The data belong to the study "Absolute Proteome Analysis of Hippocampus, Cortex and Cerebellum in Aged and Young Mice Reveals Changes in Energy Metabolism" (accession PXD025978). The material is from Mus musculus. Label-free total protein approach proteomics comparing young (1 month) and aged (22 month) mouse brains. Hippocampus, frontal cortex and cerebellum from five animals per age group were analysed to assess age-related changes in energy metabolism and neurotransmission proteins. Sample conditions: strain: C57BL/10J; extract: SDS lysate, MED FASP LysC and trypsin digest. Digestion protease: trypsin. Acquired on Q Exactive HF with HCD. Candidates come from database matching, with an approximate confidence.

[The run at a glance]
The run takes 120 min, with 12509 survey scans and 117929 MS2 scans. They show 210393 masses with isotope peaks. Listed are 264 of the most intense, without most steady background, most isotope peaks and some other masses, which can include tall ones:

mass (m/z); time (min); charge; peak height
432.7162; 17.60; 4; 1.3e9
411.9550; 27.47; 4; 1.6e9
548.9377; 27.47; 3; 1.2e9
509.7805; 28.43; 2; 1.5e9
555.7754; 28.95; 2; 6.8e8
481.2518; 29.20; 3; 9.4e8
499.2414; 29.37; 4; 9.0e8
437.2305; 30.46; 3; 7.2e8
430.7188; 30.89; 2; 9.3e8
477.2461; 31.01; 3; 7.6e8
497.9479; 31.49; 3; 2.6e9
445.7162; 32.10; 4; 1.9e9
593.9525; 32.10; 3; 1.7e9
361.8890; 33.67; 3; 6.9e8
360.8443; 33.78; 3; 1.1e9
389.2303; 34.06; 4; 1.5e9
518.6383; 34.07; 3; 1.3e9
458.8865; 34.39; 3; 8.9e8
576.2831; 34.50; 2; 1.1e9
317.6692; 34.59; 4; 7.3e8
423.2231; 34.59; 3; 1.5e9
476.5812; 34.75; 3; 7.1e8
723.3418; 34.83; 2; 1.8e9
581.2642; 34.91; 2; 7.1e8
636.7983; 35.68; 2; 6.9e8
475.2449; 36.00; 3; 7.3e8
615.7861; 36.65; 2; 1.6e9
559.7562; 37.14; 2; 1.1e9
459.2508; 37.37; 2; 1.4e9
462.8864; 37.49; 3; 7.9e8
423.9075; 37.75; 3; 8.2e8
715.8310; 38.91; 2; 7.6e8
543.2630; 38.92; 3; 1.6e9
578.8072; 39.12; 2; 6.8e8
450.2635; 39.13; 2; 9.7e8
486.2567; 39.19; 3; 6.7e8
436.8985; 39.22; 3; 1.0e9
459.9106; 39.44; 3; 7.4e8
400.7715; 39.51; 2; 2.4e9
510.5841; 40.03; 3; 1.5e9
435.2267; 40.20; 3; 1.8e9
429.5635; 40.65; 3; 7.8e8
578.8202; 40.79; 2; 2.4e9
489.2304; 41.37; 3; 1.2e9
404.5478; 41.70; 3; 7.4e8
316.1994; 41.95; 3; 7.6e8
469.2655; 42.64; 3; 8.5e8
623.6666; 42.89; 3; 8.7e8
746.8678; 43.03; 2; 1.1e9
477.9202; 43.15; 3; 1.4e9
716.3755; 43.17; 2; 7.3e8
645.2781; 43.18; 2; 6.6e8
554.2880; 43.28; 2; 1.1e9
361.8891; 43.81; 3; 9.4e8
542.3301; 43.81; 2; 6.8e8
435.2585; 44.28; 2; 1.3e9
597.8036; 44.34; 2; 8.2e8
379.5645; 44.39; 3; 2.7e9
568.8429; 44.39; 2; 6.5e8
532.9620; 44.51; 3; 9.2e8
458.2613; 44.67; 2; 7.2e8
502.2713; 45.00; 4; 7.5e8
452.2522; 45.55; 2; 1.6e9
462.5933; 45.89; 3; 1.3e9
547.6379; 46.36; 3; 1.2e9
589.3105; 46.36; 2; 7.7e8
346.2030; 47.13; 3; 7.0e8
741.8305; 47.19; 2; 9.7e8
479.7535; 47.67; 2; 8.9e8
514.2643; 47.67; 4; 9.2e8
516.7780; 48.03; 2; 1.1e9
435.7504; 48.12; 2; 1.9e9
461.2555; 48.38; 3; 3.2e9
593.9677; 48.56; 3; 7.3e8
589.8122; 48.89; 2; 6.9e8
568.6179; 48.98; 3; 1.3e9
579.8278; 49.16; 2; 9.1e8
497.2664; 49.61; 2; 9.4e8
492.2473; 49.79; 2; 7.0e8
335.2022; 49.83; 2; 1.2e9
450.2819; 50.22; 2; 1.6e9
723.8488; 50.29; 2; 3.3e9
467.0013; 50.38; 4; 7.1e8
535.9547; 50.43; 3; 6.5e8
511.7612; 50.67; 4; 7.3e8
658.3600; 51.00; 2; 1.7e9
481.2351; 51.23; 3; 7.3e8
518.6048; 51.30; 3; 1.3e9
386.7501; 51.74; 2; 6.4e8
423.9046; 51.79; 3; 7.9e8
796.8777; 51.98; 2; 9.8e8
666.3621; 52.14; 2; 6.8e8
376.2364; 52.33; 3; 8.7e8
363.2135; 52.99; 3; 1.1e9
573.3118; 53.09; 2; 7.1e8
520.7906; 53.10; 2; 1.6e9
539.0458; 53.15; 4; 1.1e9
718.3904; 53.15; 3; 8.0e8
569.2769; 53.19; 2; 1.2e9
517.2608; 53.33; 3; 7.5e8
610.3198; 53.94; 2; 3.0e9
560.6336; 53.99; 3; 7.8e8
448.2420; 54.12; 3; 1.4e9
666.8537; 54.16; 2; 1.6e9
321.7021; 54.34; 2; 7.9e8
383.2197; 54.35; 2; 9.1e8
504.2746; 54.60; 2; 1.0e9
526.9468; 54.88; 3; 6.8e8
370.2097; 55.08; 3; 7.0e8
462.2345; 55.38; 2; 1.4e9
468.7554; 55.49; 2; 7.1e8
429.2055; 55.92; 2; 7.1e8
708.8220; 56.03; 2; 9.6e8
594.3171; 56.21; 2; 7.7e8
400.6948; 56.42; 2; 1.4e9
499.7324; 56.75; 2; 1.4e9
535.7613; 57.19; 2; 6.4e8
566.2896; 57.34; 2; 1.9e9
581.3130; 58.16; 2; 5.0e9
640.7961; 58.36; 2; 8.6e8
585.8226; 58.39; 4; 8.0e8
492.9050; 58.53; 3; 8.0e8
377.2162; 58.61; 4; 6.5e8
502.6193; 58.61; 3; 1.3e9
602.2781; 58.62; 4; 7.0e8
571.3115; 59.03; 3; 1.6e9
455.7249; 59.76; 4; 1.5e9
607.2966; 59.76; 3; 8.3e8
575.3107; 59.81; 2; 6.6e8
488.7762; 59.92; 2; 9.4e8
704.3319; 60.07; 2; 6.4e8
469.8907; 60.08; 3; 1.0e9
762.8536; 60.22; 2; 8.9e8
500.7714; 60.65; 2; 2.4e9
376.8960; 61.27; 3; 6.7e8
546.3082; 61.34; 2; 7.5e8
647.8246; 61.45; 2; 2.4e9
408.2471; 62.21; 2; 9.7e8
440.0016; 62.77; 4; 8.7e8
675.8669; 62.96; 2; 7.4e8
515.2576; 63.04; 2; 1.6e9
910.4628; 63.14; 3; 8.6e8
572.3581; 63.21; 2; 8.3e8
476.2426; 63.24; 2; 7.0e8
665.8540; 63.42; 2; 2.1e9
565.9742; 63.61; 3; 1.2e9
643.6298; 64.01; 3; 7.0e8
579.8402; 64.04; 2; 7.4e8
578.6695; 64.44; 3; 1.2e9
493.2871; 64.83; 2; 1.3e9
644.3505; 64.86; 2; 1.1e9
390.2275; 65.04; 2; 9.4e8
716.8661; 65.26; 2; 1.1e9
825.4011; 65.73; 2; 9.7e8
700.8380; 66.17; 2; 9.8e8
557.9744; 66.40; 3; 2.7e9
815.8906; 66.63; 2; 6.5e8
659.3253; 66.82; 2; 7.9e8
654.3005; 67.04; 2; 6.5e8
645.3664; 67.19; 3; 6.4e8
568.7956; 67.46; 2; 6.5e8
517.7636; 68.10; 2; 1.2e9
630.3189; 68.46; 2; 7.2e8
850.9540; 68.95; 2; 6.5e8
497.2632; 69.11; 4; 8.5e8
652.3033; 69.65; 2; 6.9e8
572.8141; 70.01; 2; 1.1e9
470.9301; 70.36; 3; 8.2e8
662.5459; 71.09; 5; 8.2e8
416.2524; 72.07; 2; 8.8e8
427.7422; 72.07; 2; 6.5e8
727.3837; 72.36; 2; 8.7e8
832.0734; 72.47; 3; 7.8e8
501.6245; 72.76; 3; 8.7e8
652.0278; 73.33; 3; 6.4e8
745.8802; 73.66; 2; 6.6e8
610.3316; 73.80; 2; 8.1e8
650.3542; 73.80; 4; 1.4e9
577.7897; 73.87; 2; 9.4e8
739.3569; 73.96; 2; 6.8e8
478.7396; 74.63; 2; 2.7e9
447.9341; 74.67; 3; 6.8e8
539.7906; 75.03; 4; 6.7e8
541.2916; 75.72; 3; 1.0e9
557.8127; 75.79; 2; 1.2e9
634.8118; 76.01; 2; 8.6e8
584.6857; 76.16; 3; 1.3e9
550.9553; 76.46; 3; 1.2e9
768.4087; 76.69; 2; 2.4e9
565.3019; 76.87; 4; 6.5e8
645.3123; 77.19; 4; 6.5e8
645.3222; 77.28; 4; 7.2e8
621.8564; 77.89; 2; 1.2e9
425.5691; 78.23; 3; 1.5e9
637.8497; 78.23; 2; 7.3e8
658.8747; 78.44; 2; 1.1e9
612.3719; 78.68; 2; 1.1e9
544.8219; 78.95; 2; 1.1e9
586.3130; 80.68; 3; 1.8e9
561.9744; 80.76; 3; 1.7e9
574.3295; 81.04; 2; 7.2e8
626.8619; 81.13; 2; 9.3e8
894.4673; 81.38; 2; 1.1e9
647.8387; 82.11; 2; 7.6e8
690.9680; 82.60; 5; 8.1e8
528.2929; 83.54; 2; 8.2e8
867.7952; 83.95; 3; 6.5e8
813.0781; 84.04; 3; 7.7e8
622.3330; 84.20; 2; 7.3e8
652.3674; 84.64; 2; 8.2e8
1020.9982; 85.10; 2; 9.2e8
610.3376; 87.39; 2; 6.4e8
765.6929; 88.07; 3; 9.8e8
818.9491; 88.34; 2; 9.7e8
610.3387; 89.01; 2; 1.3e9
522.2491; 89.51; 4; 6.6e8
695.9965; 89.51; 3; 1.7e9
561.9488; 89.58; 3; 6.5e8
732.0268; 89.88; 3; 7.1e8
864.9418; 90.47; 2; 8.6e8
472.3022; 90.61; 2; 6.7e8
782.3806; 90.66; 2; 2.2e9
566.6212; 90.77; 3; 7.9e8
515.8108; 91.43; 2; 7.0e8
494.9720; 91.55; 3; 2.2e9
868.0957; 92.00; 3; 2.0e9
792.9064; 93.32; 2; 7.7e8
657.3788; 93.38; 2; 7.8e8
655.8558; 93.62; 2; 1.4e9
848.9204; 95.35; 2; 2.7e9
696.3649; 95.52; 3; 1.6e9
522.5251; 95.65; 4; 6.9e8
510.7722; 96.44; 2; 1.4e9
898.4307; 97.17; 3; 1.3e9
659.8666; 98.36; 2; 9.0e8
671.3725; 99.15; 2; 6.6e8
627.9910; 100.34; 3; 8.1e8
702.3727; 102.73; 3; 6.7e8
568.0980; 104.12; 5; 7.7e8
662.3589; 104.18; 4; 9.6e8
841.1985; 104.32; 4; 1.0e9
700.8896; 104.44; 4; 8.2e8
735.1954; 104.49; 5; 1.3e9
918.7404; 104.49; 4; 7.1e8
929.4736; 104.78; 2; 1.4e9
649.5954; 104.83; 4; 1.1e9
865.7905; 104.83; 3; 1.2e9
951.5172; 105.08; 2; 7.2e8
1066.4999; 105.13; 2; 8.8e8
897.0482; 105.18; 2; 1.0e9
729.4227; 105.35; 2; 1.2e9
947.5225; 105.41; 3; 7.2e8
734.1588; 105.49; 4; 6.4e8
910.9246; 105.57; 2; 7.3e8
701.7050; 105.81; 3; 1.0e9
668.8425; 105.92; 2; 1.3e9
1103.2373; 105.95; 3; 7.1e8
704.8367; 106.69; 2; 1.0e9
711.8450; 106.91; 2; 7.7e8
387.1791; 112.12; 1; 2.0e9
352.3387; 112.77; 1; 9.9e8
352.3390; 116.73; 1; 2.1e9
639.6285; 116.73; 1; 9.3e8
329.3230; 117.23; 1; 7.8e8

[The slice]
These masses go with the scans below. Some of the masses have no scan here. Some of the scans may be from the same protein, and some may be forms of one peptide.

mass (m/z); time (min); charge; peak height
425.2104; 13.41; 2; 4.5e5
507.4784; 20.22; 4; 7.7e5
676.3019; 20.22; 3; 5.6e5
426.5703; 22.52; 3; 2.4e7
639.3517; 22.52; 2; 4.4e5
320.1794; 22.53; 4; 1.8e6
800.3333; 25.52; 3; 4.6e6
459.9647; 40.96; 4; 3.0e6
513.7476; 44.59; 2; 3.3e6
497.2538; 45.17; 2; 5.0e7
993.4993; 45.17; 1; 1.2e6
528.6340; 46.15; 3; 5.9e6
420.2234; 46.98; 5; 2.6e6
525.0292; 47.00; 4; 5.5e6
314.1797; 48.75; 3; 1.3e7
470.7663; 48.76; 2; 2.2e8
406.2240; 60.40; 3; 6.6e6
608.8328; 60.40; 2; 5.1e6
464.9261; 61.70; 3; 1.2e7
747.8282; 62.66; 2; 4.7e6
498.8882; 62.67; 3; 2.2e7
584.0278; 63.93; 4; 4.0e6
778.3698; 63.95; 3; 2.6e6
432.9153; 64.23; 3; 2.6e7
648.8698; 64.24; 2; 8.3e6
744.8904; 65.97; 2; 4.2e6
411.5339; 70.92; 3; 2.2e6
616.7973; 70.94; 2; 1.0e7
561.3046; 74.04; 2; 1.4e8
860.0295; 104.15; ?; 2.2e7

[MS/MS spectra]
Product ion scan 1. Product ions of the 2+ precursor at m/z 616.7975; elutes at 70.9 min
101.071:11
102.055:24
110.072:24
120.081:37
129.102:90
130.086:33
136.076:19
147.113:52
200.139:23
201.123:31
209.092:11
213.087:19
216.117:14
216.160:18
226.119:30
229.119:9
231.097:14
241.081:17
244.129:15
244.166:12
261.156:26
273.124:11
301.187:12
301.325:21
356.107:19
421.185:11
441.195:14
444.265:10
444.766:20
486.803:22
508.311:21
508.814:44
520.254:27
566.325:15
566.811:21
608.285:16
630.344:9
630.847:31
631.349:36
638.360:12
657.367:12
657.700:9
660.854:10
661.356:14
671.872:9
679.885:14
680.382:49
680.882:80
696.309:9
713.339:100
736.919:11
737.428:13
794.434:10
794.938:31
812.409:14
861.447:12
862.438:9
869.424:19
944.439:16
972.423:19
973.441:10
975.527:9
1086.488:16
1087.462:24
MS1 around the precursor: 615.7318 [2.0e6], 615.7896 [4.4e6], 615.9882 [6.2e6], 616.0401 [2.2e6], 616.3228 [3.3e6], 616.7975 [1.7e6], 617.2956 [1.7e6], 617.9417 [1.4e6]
Call: RFFFDVGCNK
Match confidence: 99%
Lower-ranked matches: nothing close
From: Transcriptional regulator protein Pur-beta (Purb, O35295)
Identified fragments:
immonium F	120.08
y1-H2O	129.10
y1-NH3	130.09
y1	147.11
y2-NH3	244.13
y2	261.16
y4	421.19
y5	520.25
parent-NH3 2+	608.29
b5-NH3	696.31
b5	713.34
b6	812.41
b7	869.42
a8	944.44
b8	972.42
b9	1086.49

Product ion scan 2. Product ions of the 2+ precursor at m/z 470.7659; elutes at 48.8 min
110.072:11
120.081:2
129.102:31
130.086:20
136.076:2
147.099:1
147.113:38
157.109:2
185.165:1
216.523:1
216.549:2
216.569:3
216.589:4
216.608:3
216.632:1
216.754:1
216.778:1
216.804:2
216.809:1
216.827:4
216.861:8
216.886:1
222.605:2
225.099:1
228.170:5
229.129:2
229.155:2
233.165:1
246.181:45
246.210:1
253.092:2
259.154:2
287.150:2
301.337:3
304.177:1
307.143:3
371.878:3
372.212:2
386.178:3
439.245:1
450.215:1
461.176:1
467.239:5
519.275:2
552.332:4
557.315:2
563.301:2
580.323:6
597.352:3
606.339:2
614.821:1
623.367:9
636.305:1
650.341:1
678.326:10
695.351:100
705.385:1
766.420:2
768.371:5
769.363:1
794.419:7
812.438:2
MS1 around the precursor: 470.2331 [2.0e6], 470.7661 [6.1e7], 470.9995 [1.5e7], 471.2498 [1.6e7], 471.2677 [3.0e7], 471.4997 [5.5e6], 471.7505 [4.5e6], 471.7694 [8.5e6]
Call: RFYLDVK
Match confidence: 99%
Lower-ranked matches: nothing close
From: Transcriptional regulator protein Pur-beta (Purb, O35295) (or a close relative)
Identified fragments:
immonium F	120.08
y1-H2O	129.10
y1-NH3	130.09
immonium Y	136.08
y1	147.11
y2-H2O	228.17
y2-NH3	229.16
y2	246.18
b2-NH3	287.15
b2	304.18
a3	439.25
b3-NH3	450.22
b3	467.24
a4	552.33
b4-NH3	563.30
b4	580.32
b5-NH3	678.33
b5	695.35
y6-H2O	766.42
b6	794.42

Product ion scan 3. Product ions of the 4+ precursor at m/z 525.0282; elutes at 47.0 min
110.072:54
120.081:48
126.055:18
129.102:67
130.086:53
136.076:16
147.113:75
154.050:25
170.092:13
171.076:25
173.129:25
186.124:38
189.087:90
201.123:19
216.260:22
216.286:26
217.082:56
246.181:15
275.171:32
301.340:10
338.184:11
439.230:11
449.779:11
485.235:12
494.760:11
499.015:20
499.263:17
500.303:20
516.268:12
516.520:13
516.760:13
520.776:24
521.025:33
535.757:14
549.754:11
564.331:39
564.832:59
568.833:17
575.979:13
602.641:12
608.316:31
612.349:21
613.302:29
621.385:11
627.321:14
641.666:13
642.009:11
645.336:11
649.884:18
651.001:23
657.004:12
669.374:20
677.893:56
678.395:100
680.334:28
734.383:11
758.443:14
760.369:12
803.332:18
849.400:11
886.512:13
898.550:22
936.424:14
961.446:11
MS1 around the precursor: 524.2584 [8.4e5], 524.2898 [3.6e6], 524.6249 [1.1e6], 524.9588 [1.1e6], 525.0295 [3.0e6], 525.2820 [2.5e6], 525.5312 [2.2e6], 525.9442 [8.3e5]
Call: NVRDQFNSHIQLVRN[+0.9840]GAK
Match confidence: 95%
Lower-ranked matches: nothing close
From: RING finger protein 214 (Rnf214, Q8BFU3)
Identified fragments:
immonium H	110.07
immonium F	120.08
y1-H2O	129.10
y1-NH3	130.09
y1	147.11
a2	186.12
y2-NH3	201.12
y3	275.17
internal SHI	338.18
internal VRDQ	499.26
y9 2+	500.30
parent-NH3 4+	520.78
parent-NH3 4+ isotope	521.03
b9 2+	549.75
y10 2+	568.83
b15 3+	608.32
y11 2+	612.35
b5	613.30
b16 3+	627.32
b17 3+	651.00
y12 2+	669.37
y13-NH3 2+	734.38
y7	758.44
b6	760.37
y8	886.51
b8	961.45

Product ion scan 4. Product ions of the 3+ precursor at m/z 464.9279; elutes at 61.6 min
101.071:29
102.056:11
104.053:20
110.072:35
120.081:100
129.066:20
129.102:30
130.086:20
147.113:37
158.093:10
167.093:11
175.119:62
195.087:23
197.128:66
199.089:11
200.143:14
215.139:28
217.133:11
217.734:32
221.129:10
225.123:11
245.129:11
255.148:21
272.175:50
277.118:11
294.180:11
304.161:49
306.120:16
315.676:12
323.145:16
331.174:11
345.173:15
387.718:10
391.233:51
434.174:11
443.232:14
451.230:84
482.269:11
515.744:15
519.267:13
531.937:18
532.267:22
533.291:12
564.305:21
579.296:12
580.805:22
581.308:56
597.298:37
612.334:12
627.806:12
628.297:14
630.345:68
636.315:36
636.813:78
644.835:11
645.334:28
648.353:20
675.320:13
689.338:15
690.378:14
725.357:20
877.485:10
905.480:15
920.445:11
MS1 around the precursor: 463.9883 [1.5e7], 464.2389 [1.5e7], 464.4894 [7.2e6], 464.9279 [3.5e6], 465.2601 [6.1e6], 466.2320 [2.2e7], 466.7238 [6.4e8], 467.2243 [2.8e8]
Call: PSYRNAITVPFK
Match confidence: 70%
Lower-ranked matches: nothing close
From: Transcriptional regulator protein Pur-beta (Purb, O35295), if the peptide is right
Identified fragments:
immonium F	120.08
y1-H2O	129.10
y1-NH3	130.09
y1	147.11
y2	294.18
b6 2+	345.17
y3	391.23
b8-H2O 2+	443.23
y11 2+	648.35
b6	689.34

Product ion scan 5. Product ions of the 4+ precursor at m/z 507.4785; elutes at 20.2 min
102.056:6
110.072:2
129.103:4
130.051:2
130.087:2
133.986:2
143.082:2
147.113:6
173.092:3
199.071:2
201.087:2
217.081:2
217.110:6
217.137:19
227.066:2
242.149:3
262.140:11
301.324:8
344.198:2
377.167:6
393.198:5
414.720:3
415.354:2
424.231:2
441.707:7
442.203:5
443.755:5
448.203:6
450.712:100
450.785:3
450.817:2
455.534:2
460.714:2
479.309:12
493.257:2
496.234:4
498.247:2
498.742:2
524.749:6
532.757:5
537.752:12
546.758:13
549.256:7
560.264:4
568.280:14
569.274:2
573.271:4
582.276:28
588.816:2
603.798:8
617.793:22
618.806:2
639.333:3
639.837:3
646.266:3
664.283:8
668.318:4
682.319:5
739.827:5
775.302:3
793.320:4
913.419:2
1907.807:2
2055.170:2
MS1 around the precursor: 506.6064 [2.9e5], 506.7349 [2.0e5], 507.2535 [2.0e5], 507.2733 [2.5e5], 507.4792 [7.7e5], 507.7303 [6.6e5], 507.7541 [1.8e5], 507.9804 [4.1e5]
Call: GRYREEEATAAEDTADDK
Match confidence: 99%
Lower-ranked matches: nothing close
From: Beta-catenin-like protein 1 (Ctnnbl1, Q9CWL8)
Identified fragments:
immonium E	102.06
y1-H2O	129.10
y1-NH3	130.09
y1	147.11
y2	262.14
y3	377.17
y4	448.20
b7 2+	460.71
b8 2+	496.23
b9-H2O 2+	537.75
b9 2+	546.76
y5	549.26
b10-H2O 2+	573.27
b10 2+	582.28
b11 2+	617.79
y6-H2O	646.27
y6	664.28
b12 2+	682.32
b13 2+	739.83
y7-H2O	775.30
y7	793.32

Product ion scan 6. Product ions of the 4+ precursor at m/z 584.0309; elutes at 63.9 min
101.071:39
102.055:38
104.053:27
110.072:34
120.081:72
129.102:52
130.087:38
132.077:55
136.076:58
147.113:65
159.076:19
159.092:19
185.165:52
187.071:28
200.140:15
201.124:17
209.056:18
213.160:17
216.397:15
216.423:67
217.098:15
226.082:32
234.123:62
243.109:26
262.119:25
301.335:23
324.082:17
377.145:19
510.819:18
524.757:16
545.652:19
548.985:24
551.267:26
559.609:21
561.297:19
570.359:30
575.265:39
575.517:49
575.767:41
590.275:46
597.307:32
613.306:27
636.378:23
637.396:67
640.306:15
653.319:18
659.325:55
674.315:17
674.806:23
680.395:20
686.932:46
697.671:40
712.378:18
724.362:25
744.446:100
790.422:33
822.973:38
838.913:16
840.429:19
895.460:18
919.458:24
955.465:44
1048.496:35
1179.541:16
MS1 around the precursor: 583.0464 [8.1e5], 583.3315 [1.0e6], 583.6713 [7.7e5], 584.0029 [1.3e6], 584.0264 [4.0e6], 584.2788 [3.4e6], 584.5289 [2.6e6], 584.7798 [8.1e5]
Call: NQDGEINRNIMEETERAWK
Match confidence: 99%
Lower-ranked matches: nothing close
From: RING finger protein 214 (Rnf214, Q8BFU3)
Identified fragments:
immonium Q	101.07
immonium E	102.06
immonium M	104.05
y1-H2O	129.10
y1-NH3	130.09
y1	147.11
immonium W	159.09
b2-NH3	226.08
b2	243.11
y8 2+	524.76
y13 3+	559.61
y9 2+	590.28
y14 3+	597.31
y16 3+	659.33
y17 3+	697.67
y6	790.42
y13 2+	838.91
y14 2+	895.46
y7	919.46
y8	1048.50
y9	1179.54

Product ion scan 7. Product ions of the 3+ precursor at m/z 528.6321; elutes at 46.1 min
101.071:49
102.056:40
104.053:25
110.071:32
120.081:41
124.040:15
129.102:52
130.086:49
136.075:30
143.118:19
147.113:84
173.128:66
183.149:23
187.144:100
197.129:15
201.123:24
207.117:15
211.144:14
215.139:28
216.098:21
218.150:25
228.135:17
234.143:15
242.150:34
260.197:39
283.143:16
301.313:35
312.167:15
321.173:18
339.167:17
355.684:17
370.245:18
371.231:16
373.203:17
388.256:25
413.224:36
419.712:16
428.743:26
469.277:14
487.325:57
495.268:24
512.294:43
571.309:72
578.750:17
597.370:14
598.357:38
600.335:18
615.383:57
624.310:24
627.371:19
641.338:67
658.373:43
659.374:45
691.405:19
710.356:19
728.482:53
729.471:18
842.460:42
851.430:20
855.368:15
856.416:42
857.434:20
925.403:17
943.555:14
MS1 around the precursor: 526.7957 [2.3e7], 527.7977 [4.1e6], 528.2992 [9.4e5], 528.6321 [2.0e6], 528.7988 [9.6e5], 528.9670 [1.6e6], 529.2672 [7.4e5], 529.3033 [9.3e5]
Call: QRQVESQLQVQLK
Match confidence: 99%
Lower-ranked matches: nothing close
From: RING finger protein 214 (Rnf214, Q8BFU3)
Identified fragments:
a1	101.07
immonium E	102.06
y1-H2O	129.10
y1-NH3	130.09
y1	147.11
b3 2+	207.12
y2	260.20
b5-H2O 2+	312.17
b5 2+	321.17
b6-H2O 2+	355.68
y3-H2O	370.25
y3-NH3	371.23
y3	388.26
b3	413.22
b7-H2O 2+	419.71
internal QLQV	469.28
y4	487.33
b4-NH3	495.27
b4	512.29
y5-NH3	598.36
y5	615.38
b5-NH3	624.31
b5	641.34
b6-H2O	710.36
y8	943.56

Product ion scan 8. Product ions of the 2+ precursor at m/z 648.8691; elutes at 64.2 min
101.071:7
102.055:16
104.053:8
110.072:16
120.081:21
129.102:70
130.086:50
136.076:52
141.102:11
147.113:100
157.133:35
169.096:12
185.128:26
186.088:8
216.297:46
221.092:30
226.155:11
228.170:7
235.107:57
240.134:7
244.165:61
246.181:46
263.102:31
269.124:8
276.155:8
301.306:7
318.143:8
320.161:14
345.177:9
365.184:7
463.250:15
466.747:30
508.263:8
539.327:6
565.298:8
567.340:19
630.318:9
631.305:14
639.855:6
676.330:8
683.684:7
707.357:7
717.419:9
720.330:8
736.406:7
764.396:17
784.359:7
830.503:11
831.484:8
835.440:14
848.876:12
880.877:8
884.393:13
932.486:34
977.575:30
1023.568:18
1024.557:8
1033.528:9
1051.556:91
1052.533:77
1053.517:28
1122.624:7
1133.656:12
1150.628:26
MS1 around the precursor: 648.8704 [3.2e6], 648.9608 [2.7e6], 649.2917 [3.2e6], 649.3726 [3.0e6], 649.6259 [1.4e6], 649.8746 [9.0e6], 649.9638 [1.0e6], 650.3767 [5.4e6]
Call: YGVFLRVSEVK
Match confidence: 99%
Lower-ranked matches: nothing close
From: Transcriptional regulator protein Pur-beta (Purb, O35295)
Identified fragments:
immonium E	102.06
immonium F	120.08
y1-H2O	129.10
y1-NH3	130.09
immonium Y	136.08
y1	147.11
b2	221.09
y2-H2O	228.17
y2	246.18
b3	320.16
y10 2+	567.34
parent-H2O 2+	639.86
y6	717.42
b6	736.41
y7	830.50
y8	977.58
a9	1023.57
b9	1051.56
a10	1122.62
y10	1133.66
b10	1150.63

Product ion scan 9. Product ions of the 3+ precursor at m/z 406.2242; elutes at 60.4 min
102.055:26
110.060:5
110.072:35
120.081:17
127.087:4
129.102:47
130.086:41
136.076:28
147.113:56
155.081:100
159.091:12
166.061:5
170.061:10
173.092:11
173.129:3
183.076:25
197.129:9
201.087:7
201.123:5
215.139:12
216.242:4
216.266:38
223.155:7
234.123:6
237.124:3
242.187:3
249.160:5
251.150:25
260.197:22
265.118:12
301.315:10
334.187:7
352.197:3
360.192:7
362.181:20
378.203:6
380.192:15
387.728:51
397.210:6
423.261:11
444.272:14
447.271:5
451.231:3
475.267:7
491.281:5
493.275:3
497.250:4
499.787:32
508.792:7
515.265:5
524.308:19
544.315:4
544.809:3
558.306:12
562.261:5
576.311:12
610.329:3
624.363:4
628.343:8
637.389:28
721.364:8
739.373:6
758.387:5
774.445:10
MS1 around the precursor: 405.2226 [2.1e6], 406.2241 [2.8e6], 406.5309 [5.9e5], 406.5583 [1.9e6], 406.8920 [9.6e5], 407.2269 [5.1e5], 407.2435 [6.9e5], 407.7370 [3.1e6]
Call: EAELHLTYLK
Match confidence: 99%
Lower-ranked matches: nothing close
From: RING finger protein 214 (Rnf214, Q8BFU3)
Identified fragments:
a1	102.06
immonium H	110.07
y1-H2O	129.10
y1-NH3	130.09
immonium Y	136.08
y1	147.11
a2	173.09
b2-H2O	183.08
internal LT-H2O	197.13
b2	201.09
internal LT	215.14
internal LH-CO	223.16
internal TY-CO	237.12
y2-H2O	242.19
internal LH	251.15
y2	260.20
internal TY	265.12
internal HLT-H2O	334.19
internal HLT	352.20
internal LTY-H2O	360.19
internal ELH-H2O	362.18
internal LTY	378.20
internal ELH	380.19
y6 2+	387.73
y3	423.26
y7 2+	444.27
internal AELH	451.23
internal ELHL	493.28
y8-H2O 2+	499.79
y8 2+	508.79
internal HLTY	515.27
y4	524.31
y9 2+	544.32
b5-H2O	562.26
y5	637.39
y6	774.45

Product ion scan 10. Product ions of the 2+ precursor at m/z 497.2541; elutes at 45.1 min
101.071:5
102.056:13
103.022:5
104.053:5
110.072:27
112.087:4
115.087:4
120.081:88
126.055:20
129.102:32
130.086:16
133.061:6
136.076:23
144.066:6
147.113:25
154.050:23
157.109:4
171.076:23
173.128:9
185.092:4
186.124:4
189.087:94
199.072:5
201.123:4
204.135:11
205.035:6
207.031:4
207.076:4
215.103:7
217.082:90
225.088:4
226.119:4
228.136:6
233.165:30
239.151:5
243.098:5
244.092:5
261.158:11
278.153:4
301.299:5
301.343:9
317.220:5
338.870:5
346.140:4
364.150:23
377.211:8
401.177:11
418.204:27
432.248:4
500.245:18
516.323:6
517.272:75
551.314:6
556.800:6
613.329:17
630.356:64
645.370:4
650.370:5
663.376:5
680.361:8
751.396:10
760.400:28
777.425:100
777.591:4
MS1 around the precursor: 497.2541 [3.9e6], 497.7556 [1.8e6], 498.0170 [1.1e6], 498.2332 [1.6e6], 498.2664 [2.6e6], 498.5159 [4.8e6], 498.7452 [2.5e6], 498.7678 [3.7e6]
Call: SEFLVREN
Match confidence: 99%
Lower-ranked matches: nothing close
From: Transcriptional regulator protein Pur-beta (Purb, O35295) (or a close relative)
Identified fragments:
immonium E	102.06
immonium R-NH3	112.09
immonium F	120.08
y1	133.06
a2	189.09
b2-H2O	199.07
b2	217.08
internal FL-CO	233.17
y2-H2O	244.09
internal FL	261.16
b3-H2O	346.14
b3	364.15
y3-NH3	401.18
y3	418.20
y4-NH3	500.25
y4	517.27
y5-NH3	613.33
y5	630.36
y6-NH3	760.40
y6	777.43

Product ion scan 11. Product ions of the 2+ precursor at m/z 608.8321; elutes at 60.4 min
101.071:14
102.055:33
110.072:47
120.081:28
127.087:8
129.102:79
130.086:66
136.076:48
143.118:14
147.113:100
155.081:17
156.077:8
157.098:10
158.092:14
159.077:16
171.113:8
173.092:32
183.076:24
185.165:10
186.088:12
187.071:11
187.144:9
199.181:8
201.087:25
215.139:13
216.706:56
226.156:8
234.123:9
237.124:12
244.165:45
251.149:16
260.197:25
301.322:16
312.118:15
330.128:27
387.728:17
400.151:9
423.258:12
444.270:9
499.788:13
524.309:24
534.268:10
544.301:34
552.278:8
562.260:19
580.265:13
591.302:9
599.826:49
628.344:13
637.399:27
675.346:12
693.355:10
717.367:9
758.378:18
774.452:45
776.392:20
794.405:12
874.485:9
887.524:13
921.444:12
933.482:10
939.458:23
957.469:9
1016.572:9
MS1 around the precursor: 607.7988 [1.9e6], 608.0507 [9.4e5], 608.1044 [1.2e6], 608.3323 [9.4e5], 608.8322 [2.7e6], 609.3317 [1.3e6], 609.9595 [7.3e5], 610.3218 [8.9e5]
Same neutral mass as scan 9, at another charge and at about the same time. Recurring here: that scan's y1, y2, y3, y4, y5, y6, y6 2+ and y7 2+.
Call: EAELHLTYLK
Match confidence: 99%
Lower-ranked matches: nothing close
From: RING finger protein 214 (Rnf214, Q8BFU3)
Identified fragments:
a1	102.06
immonium H	110.07
y1-H2O	129.10
y1-NH3	130.09
immonium Y	136.08
y1	147.11
a2	173.09
b2-H2O	183.08
internal LT-CO	187.14
b2	201.09
internal LT	215.14
internal LH	251.15
y2	260.20
b3-H2O	312.12
b3	330.13
y6 2+	387.73
y3	423.26
y7 2+	444.27
y8-H2O 2+	499.79
y4	524.31
y9 2+	544.30
a5	552.28
b5-H2O	562.26
b5	580.27
parent-H2O 2+	599.83
y5	637.40
b6-H2O	675.35
b6	693.36
y6	774.45
b7-H2O	776.39
b7	794.41
y7	887.52
b8-H2O	939.46
b8	957.47
y8	1016.57

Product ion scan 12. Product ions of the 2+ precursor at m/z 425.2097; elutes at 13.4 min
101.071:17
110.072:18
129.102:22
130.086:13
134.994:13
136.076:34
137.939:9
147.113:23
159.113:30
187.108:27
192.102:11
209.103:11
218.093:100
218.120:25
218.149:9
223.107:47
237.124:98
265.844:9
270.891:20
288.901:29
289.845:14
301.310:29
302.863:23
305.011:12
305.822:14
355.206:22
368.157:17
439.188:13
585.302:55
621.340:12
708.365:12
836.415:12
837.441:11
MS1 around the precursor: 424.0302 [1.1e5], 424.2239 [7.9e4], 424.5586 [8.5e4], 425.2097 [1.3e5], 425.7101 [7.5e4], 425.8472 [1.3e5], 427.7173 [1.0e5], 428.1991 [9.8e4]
Call: unknown

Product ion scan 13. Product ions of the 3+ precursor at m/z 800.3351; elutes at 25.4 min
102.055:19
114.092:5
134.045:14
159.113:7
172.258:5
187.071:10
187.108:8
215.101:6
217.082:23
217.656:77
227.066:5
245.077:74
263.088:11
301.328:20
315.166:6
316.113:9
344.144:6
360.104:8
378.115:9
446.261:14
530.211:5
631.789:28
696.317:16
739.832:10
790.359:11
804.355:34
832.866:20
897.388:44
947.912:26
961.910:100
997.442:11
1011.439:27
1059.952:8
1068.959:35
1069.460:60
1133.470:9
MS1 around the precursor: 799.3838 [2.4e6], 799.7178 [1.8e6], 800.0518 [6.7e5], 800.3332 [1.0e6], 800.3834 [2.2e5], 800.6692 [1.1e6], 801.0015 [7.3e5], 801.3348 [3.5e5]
Call: LYERRGGGSGGGDESEGEEVDED
Match confidence: 90%
Lower-ranked matches: nothing close
From: Transcriptional regulator protein Pur-beta (Purb, O35295)
Identified fragments:
immonium E	102.06
y1	134.05
internal EG	187.07
internal VD-CO	187.11
internal VD	215.10
internal ES	217.08
y2-H2O	245.08
y2	263.09
internal EGE	316.11
internal EVD	344.14
y3-H2O	360.10
y3	378.12
b13 2+	631.79
b14 2+	696.32
b15 2+	739.83
b16 2+	804.36
b17 2+	832.87
b18 2+	897.39
b19 2+	961.91
b20 2+	1011.44
b21-H2O 2+	1059.95
b21 2+	1068.96
b21 2+ isotope	1069.46
b22 2+	1133.47

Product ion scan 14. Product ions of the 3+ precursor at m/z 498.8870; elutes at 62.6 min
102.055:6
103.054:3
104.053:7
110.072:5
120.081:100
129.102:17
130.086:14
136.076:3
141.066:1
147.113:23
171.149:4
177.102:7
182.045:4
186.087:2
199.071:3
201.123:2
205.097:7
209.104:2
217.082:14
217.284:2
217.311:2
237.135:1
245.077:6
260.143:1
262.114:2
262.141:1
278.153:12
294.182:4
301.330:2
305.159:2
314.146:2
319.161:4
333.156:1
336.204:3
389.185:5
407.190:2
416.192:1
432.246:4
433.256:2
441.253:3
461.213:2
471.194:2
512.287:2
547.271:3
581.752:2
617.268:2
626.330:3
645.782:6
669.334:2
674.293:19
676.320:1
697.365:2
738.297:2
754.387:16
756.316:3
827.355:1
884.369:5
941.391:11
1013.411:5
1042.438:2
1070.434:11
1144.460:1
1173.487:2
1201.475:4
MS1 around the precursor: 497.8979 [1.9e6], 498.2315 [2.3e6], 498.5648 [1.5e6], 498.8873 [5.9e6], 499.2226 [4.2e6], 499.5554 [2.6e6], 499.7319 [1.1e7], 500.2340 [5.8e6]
Call: FGGAFCRYADEMK
Match confidence: 99%
Lower-ranked matches: nothing close
From: Transcriptional regulator protein Pur-beta (Purb, O35295)
Identified fragments:
immonium E	102.06
immonium M	104.05
immonium F	120.08
y1-H2O	129.10
y1-NH3	130.09
immonium Y	136.08
y1	147.11
a2	177.10
internal GGA	186.09
b2	205.10
internal DE-CO	217.08
internal DE	245.08
y2-H2O	260.14
y2	278.15
a4	305.16
b4	333.16
y3-H2O	389.19
y3	407.19
y9 2+	581.75
y10 2+	617.27
y11 2+	645.78
y12 2+	674.29
y6	756.32
Probable co-eluting peptide: VVHAFDM[+15.9949]EDLGDK/3 at m/z 497.90, with y2 262.14, y3 319.16, b3 336.20, y4 432.25, y5 547.27, b6 669.33

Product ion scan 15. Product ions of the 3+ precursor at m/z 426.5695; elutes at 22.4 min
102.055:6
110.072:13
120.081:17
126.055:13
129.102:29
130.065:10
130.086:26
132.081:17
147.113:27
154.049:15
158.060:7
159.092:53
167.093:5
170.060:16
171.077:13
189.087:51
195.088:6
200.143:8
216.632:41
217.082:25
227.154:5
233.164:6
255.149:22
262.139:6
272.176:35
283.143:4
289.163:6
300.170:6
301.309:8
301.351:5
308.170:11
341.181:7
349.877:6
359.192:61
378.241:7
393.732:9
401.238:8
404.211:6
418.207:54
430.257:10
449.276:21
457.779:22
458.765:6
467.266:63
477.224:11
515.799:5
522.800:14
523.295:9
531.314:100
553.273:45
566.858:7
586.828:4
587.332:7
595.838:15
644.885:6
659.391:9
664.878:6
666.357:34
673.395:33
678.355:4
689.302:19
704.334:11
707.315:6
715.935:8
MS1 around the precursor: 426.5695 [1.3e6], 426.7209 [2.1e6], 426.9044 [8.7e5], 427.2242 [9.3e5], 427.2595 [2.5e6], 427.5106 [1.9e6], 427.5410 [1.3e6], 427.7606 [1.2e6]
Call: SEFLVRENRK
Match confidence: 99%
Lower-ranked matches: nothing close
From: Transcriptional regulator protein Pur-beta (Purb, O35295) (or a close relative)
Identified fragments:
immonium E	102.06
immonium F	120.08
y1-H2O	129.10
y1-NH3	130.09
y1	147.11
a2	189.09
b2	217.08
y6 2+	401.24
y7 2+	457.78
y8-NH3 2+	522.80
y8 2+	531.31
y9-H2O 2+	586.83
y9 2+	595.84

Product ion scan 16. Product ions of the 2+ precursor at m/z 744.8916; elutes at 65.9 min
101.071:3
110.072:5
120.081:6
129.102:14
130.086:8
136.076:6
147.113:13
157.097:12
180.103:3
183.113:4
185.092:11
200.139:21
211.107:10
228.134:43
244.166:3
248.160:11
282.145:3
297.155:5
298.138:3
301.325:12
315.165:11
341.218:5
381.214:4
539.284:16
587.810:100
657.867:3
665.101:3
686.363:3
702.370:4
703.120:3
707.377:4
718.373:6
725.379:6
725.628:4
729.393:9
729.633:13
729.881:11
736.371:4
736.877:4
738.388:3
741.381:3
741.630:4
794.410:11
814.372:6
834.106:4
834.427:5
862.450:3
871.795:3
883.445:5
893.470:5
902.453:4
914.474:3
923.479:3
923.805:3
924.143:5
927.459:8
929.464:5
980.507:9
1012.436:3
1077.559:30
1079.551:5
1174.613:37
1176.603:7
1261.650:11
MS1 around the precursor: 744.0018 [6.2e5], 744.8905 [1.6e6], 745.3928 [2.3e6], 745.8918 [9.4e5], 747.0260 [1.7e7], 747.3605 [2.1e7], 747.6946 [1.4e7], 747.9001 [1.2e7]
Call: NLSPPSVSSQMITK
Match confidence: 99%
Lower-ranked matches: nothing close
From: RING finger protein 214 (Rnf214, Q8BFU3)
Identified fragments:
immonium Q	101.07
y1-H2O	129.10
y1-NH3	130.09
y1	147.11
internal SP-CO	157.10
internal SP	185.09
a2	200.14
b2-NH3	211.11
b2	228.13
y2	248.16
internal SPP	282.15
b3-H2O	297.16
b3-NH3	298.14
b3	315.17
internal PPSV	381.21
y10 2+	539.28
y11 2+	587.81
y6	707.38
parent-NH3 2+	736.37
parent-NH3 2+ isotope	736.88
y7	794.41
y8	893.47
y9	980.51
y10	1077.56
y11	1174.61
y12	1261.65

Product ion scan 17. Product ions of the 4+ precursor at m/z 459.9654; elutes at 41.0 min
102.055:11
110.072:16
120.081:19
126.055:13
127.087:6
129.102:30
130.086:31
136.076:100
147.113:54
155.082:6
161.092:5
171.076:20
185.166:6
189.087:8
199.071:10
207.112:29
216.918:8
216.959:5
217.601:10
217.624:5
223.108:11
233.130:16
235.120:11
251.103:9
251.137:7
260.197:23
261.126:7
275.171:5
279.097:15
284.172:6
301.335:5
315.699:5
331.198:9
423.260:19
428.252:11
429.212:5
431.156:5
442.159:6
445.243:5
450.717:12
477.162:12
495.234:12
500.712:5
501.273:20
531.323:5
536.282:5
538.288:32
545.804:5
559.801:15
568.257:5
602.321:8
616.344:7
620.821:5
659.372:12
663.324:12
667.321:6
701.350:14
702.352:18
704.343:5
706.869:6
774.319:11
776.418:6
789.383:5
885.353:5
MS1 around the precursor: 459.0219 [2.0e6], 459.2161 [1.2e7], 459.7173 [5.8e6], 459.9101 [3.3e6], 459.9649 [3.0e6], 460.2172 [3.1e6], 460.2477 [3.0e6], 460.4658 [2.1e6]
Call: VLDHAMIGPEGTDNCHK
Match confidence: 90%
Lower-ranked matches: nothing close
From: Beta-catenin-like protein 1 (Ctnnbl1, Q9CWL8)
Identified fragments:
immonium E	102.06
immonium H	110.07
y1-H2O	129.10
y1-NH3	130.09
y1	147.11
a2	185.17
y2	284.17
y9 2+	500.71
b5	536.28
b6	667.32
y7	774.32
y8-H2O	885.35

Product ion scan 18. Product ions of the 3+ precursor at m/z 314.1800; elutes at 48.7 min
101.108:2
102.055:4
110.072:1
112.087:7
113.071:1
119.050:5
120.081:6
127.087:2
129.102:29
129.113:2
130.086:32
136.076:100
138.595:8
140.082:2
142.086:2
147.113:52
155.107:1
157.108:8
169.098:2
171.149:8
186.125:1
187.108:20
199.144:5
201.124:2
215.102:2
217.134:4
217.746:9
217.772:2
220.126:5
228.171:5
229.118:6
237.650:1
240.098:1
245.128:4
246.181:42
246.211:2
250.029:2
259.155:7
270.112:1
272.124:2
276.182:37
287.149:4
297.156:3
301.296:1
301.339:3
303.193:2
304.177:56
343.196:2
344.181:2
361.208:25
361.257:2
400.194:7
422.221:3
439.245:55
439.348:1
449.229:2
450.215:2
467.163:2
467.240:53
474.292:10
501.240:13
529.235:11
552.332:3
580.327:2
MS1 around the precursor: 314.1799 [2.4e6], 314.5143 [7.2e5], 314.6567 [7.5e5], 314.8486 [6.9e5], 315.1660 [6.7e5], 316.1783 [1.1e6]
Same neutral mass as scan 2, at another charge and at about the same time. Recurring here: scan 2's b2, b3, b4, y1 and y2.
Call: RFYLDVK
Match confidence: 99%
Lower-ranked matches: nothing close
From: Transcriptional regulator protein Pur-beta (Purb, O35295) (or a close relative)
Identified fragments:
immonium K	101.11
immonium R-NH3	112.09
immonium F	120.08
y1-H2O	129.10
a1	129.11
y1-NH3	130.09
immonium Y	136.08
y1	147.11
internal DV-CO	187.11
internal LD-CO	201.12
internal DV	215.10
y2-H2O	228.17
internal LD	229.12
y4 2+	237.65
y2	246.18
a2	276.18
b2-NH3	287.15
b2	304.18
y3-H2O	343.20
y3-NH3	344.18
y3	361.21
a3	439.25
b3-H2O	449.23
b3-NH3	450.22
b3	467.24
y4	474.29
a4	552.33
b4	580.33

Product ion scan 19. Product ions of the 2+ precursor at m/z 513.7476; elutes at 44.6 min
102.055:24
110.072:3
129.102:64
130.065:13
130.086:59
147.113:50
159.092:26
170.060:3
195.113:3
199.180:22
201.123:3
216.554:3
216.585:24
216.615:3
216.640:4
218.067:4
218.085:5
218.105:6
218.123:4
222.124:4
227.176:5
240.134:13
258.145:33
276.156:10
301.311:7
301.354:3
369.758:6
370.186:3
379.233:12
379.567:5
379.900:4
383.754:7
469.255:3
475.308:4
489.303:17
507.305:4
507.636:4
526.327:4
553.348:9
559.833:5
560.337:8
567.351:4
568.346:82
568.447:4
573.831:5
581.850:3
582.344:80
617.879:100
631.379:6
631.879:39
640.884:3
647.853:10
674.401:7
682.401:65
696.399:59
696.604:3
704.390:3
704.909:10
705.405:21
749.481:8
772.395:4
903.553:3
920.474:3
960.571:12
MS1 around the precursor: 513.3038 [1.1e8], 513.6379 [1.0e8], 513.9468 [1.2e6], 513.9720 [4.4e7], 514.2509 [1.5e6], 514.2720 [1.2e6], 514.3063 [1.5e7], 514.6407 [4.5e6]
Call: no confident match

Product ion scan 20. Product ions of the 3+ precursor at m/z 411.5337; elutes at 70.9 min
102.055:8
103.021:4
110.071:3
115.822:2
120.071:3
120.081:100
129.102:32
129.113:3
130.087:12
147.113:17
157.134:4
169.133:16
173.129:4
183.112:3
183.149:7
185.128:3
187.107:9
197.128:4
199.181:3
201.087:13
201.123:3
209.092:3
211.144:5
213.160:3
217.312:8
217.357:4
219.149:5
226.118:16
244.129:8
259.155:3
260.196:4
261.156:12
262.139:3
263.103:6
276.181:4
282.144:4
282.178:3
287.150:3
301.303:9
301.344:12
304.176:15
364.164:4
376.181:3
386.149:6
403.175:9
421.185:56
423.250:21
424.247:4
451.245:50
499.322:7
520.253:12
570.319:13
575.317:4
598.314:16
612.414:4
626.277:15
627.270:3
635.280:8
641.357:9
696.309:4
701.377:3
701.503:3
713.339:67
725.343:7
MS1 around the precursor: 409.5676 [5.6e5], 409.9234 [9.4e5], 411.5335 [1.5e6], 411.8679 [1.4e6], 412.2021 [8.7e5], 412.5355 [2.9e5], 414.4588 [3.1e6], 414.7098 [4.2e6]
The same neutral mass as scan 1, at another charge and at about the same time. The peaks in common include scan 1's b5, y1, y2, y4 and y5.
Call: RFFFDVGCNK
Match confidence: 99%
Lower-ranked matches: nothing close
From: Transcriptional regulator protein Pur-beta (Purb, O35295)
Identified fragments:
immonium F	120.08
y1-H2O	129.10
a1	129.11
y1-NH3	130.09
y1	147.11
y2-NH3	244.13
y2	261.16
internal FD	263.10
a2	276.18
b2-NH3	287.15
b2	304.18
y3	364.16
y4-H2O	403.18
y4	421.19
a3	423.25
b3	451.25
y5	520.25
a4	570.32
b4	598.31
y6	635.28
b5-NH3	696.31
b5	713.34

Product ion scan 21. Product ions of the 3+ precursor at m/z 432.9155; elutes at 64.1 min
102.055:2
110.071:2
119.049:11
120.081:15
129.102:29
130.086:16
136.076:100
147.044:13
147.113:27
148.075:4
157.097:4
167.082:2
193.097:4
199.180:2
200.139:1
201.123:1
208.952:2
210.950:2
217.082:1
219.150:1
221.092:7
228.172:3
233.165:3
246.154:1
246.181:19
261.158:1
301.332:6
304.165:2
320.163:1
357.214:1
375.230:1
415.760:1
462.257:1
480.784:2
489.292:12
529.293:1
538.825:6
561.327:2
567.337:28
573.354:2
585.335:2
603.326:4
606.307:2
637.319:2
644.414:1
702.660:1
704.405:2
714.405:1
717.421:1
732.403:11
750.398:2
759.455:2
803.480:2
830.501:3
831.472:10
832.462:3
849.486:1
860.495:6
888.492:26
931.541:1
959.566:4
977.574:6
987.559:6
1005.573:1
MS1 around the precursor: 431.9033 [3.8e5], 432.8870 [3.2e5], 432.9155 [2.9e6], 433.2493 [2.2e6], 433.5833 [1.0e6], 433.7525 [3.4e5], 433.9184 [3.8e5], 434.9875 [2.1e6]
Same neutral mass as scan 8, at another charge and at about the same time. Shared peaks include that scan's b2, b3, y1, y2, y6, y7, y8 and y10 2+.
Call: YGVFLRVSEVK
Match confidence: 99%
Lower-ranked matches: nothing close
From: Transcriptional regulator protein Pur-beta (Purb, O35295)
Identified fragments:
immonium E	102.06
immonium F	120.08
y1-H2O	129.10
y1-NH3	130.09
immonium Y	136.08
y1	147.11
internal GV	157.10
a2	193.10
internal SE	217.08
b2	221.09
y2-H2O	228.17
internal FL-CO	233.17
y2	246.18
internal FL	261.16
internal GVF	304.17
b3	320.16
y3-H2O	357.21
y3	375.23
y7 2+	415.76
y4	462.26
y8-NH3 2+	480.78
y8 2+	489.29
y9 2+	538.83
y5	561.33
y10 2+	567.34
y6	717.42
y7	830.50
y8-H2O	959.57
y8	977.57

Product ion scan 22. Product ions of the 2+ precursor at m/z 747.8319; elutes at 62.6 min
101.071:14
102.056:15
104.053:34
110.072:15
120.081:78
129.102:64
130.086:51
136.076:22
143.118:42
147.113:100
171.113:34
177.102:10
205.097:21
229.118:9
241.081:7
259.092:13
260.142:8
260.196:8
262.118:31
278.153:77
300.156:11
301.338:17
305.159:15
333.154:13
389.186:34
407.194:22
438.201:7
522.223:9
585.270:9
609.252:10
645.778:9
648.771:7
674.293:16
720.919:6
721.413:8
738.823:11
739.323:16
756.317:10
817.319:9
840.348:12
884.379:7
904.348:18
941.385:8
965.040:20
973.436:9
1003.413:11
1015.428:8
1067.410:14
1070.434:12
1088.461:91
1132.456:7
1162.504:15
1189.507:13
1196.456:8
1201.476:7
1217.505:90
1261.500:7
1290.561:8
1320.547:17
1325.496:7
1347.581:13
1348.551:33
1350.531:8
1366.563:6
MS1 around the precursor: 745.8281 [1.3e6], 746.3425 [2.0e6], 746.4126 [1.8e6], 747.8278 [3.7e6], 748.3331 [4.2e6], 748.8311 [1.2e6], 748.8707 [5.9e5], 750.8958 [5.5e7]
The same neutral mass as scan 14, at another charge and at about the same time. Recurring here: that scan's b2, b4, y1, y2, y3, y6, y11 2+ and y12 2+.
Call: FGGAFCRYADEMK
Match confidence: 99%
Lower-ranked matches: nothing close
From: Transcriptional regulator protein Pur-beta (Purb, O35295)
Identified fragments:
immonium E	102.06
immonium M	104.05
immonium F	120.08
y1-H2O	129.10
y1-NH3	130.09
immonium Y	136.08
y1	147.11
a2	177.10
b2	205.10
y2-H2O	260.14
b3	262.12
y2	278.15
a4	305.16
b4	333.15
y3-H2O	389.19
y3	407.19
y4	522.22
b11 2+	609.25
y11 2+	645.78
y12 2+	674.29
parent-H2O 2+	738.82
parent-H2O 2+ isotope	739.32
y6	756.32
b8-H2O	884.38
b9	973.44
y8	1015.43
b10	1088.46
y9	1162.50
a11	1189.51
b11	1217.51
y11	1290.56
a12	1320.55
y12	1347.58
b12	1348.55

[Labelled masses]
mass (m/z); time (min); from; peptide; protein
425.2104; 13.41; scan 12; unassigned; -
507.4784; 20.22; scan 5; GRYREEEATAAEDTADDK; Ctnnbl1
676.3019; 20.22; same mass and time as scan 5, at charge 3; GRYREEEATAAEDTADDK; Ctnnbl1
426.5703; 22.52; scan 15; SEFLVRENRK; Purb (or a close relative)
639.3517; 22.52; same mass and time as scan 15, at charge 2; SEFLVRENRK; Purb (or a close relative)
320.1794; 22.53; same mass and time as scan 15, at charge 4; SEFLVRENRK; Purb (or a close relative)
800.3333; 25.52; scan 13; LYERRGGGSGGGDESEGEEVDED; Purb
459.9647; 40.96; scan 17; VLDHAMIGPEGTDNCHK; Ctnnbl1
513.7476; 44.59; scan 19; unassigned; -
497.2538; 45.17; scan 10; SEFLVREN; Purb (or a close relative)
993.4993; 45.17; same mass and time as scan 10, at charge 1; SEFLVREN; Purb (or a close relative)
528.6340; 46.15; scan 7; QRQVESQLQVQLK; Rnf214
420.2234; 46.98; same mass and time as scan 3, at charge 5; NVRDQFNSHIQLVRN[+0.9840]GAK; Rnf214
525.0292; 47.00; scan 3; NVRDQFNSHIQLVRN[+0.9840]GAK; Rnf214
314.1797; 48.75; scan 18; RFYLDVK; Purb (or a close relative)
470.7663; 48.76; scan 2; RFYLDVK; Purb (or a close relative)
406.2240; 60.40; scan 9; EAELHLTYLK; Rnf214
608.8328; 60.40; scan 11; EAELHLTYLK; Rnf214
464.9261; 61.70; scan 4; PSYRNAITVPFK (uncertain); Purb, if the peptide is right
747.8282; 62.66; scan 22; FGGAFCRYADEMK; Purb
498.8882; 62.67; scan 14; FGGAFCRYADEMK; Purb
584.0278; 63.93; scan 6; NQDGEINRNIMEETERAWK; Rnf214
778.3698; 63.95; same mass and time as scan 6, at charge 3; NQDGEINRNIMEETERAWK; Rnf214
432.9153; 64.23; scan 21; YGVFLRVSEVK; Purb
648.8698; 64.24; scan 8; YGVFLRVSEVK; Purb
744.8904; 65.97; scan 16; NLSPPSVSSQMITK; Rnf214
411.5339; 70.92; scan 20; RFFFDVGCNK; Purb
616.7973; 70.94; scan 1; RFFFDVGCNK; Purb
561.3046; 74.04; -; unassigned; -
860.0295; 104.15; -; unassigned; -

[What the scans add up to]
- Scans 1, 2, 8, 10, 13, 14, 15, 18, 20, 21 and 22: 7 peptides of Transcriptional regulator protein Pur-beta (Purb, O35295). These scans cover residues 57-63, 133-142, 243-263, 280-292 and 302-324 of its 324 residues. 3 of the peptides could also come from a close relative. Scan 4 may belong here too.
- Scans 3, 6, 7, 9, 11 and 16: 5 peptides of RING finger protein 214 (Rnf214, Q8BFU3). These scans cover residues 46-59, 247-259, 332-350, 373-382 and 410-427 of its 668 residues.
- Scans 5 and 17: 2 peptides of Beta-catenin-like protein 1 (Ctnnbl1, Q9CWL8). These scans cover residues 39-56 and 356-372 of its 563 residues.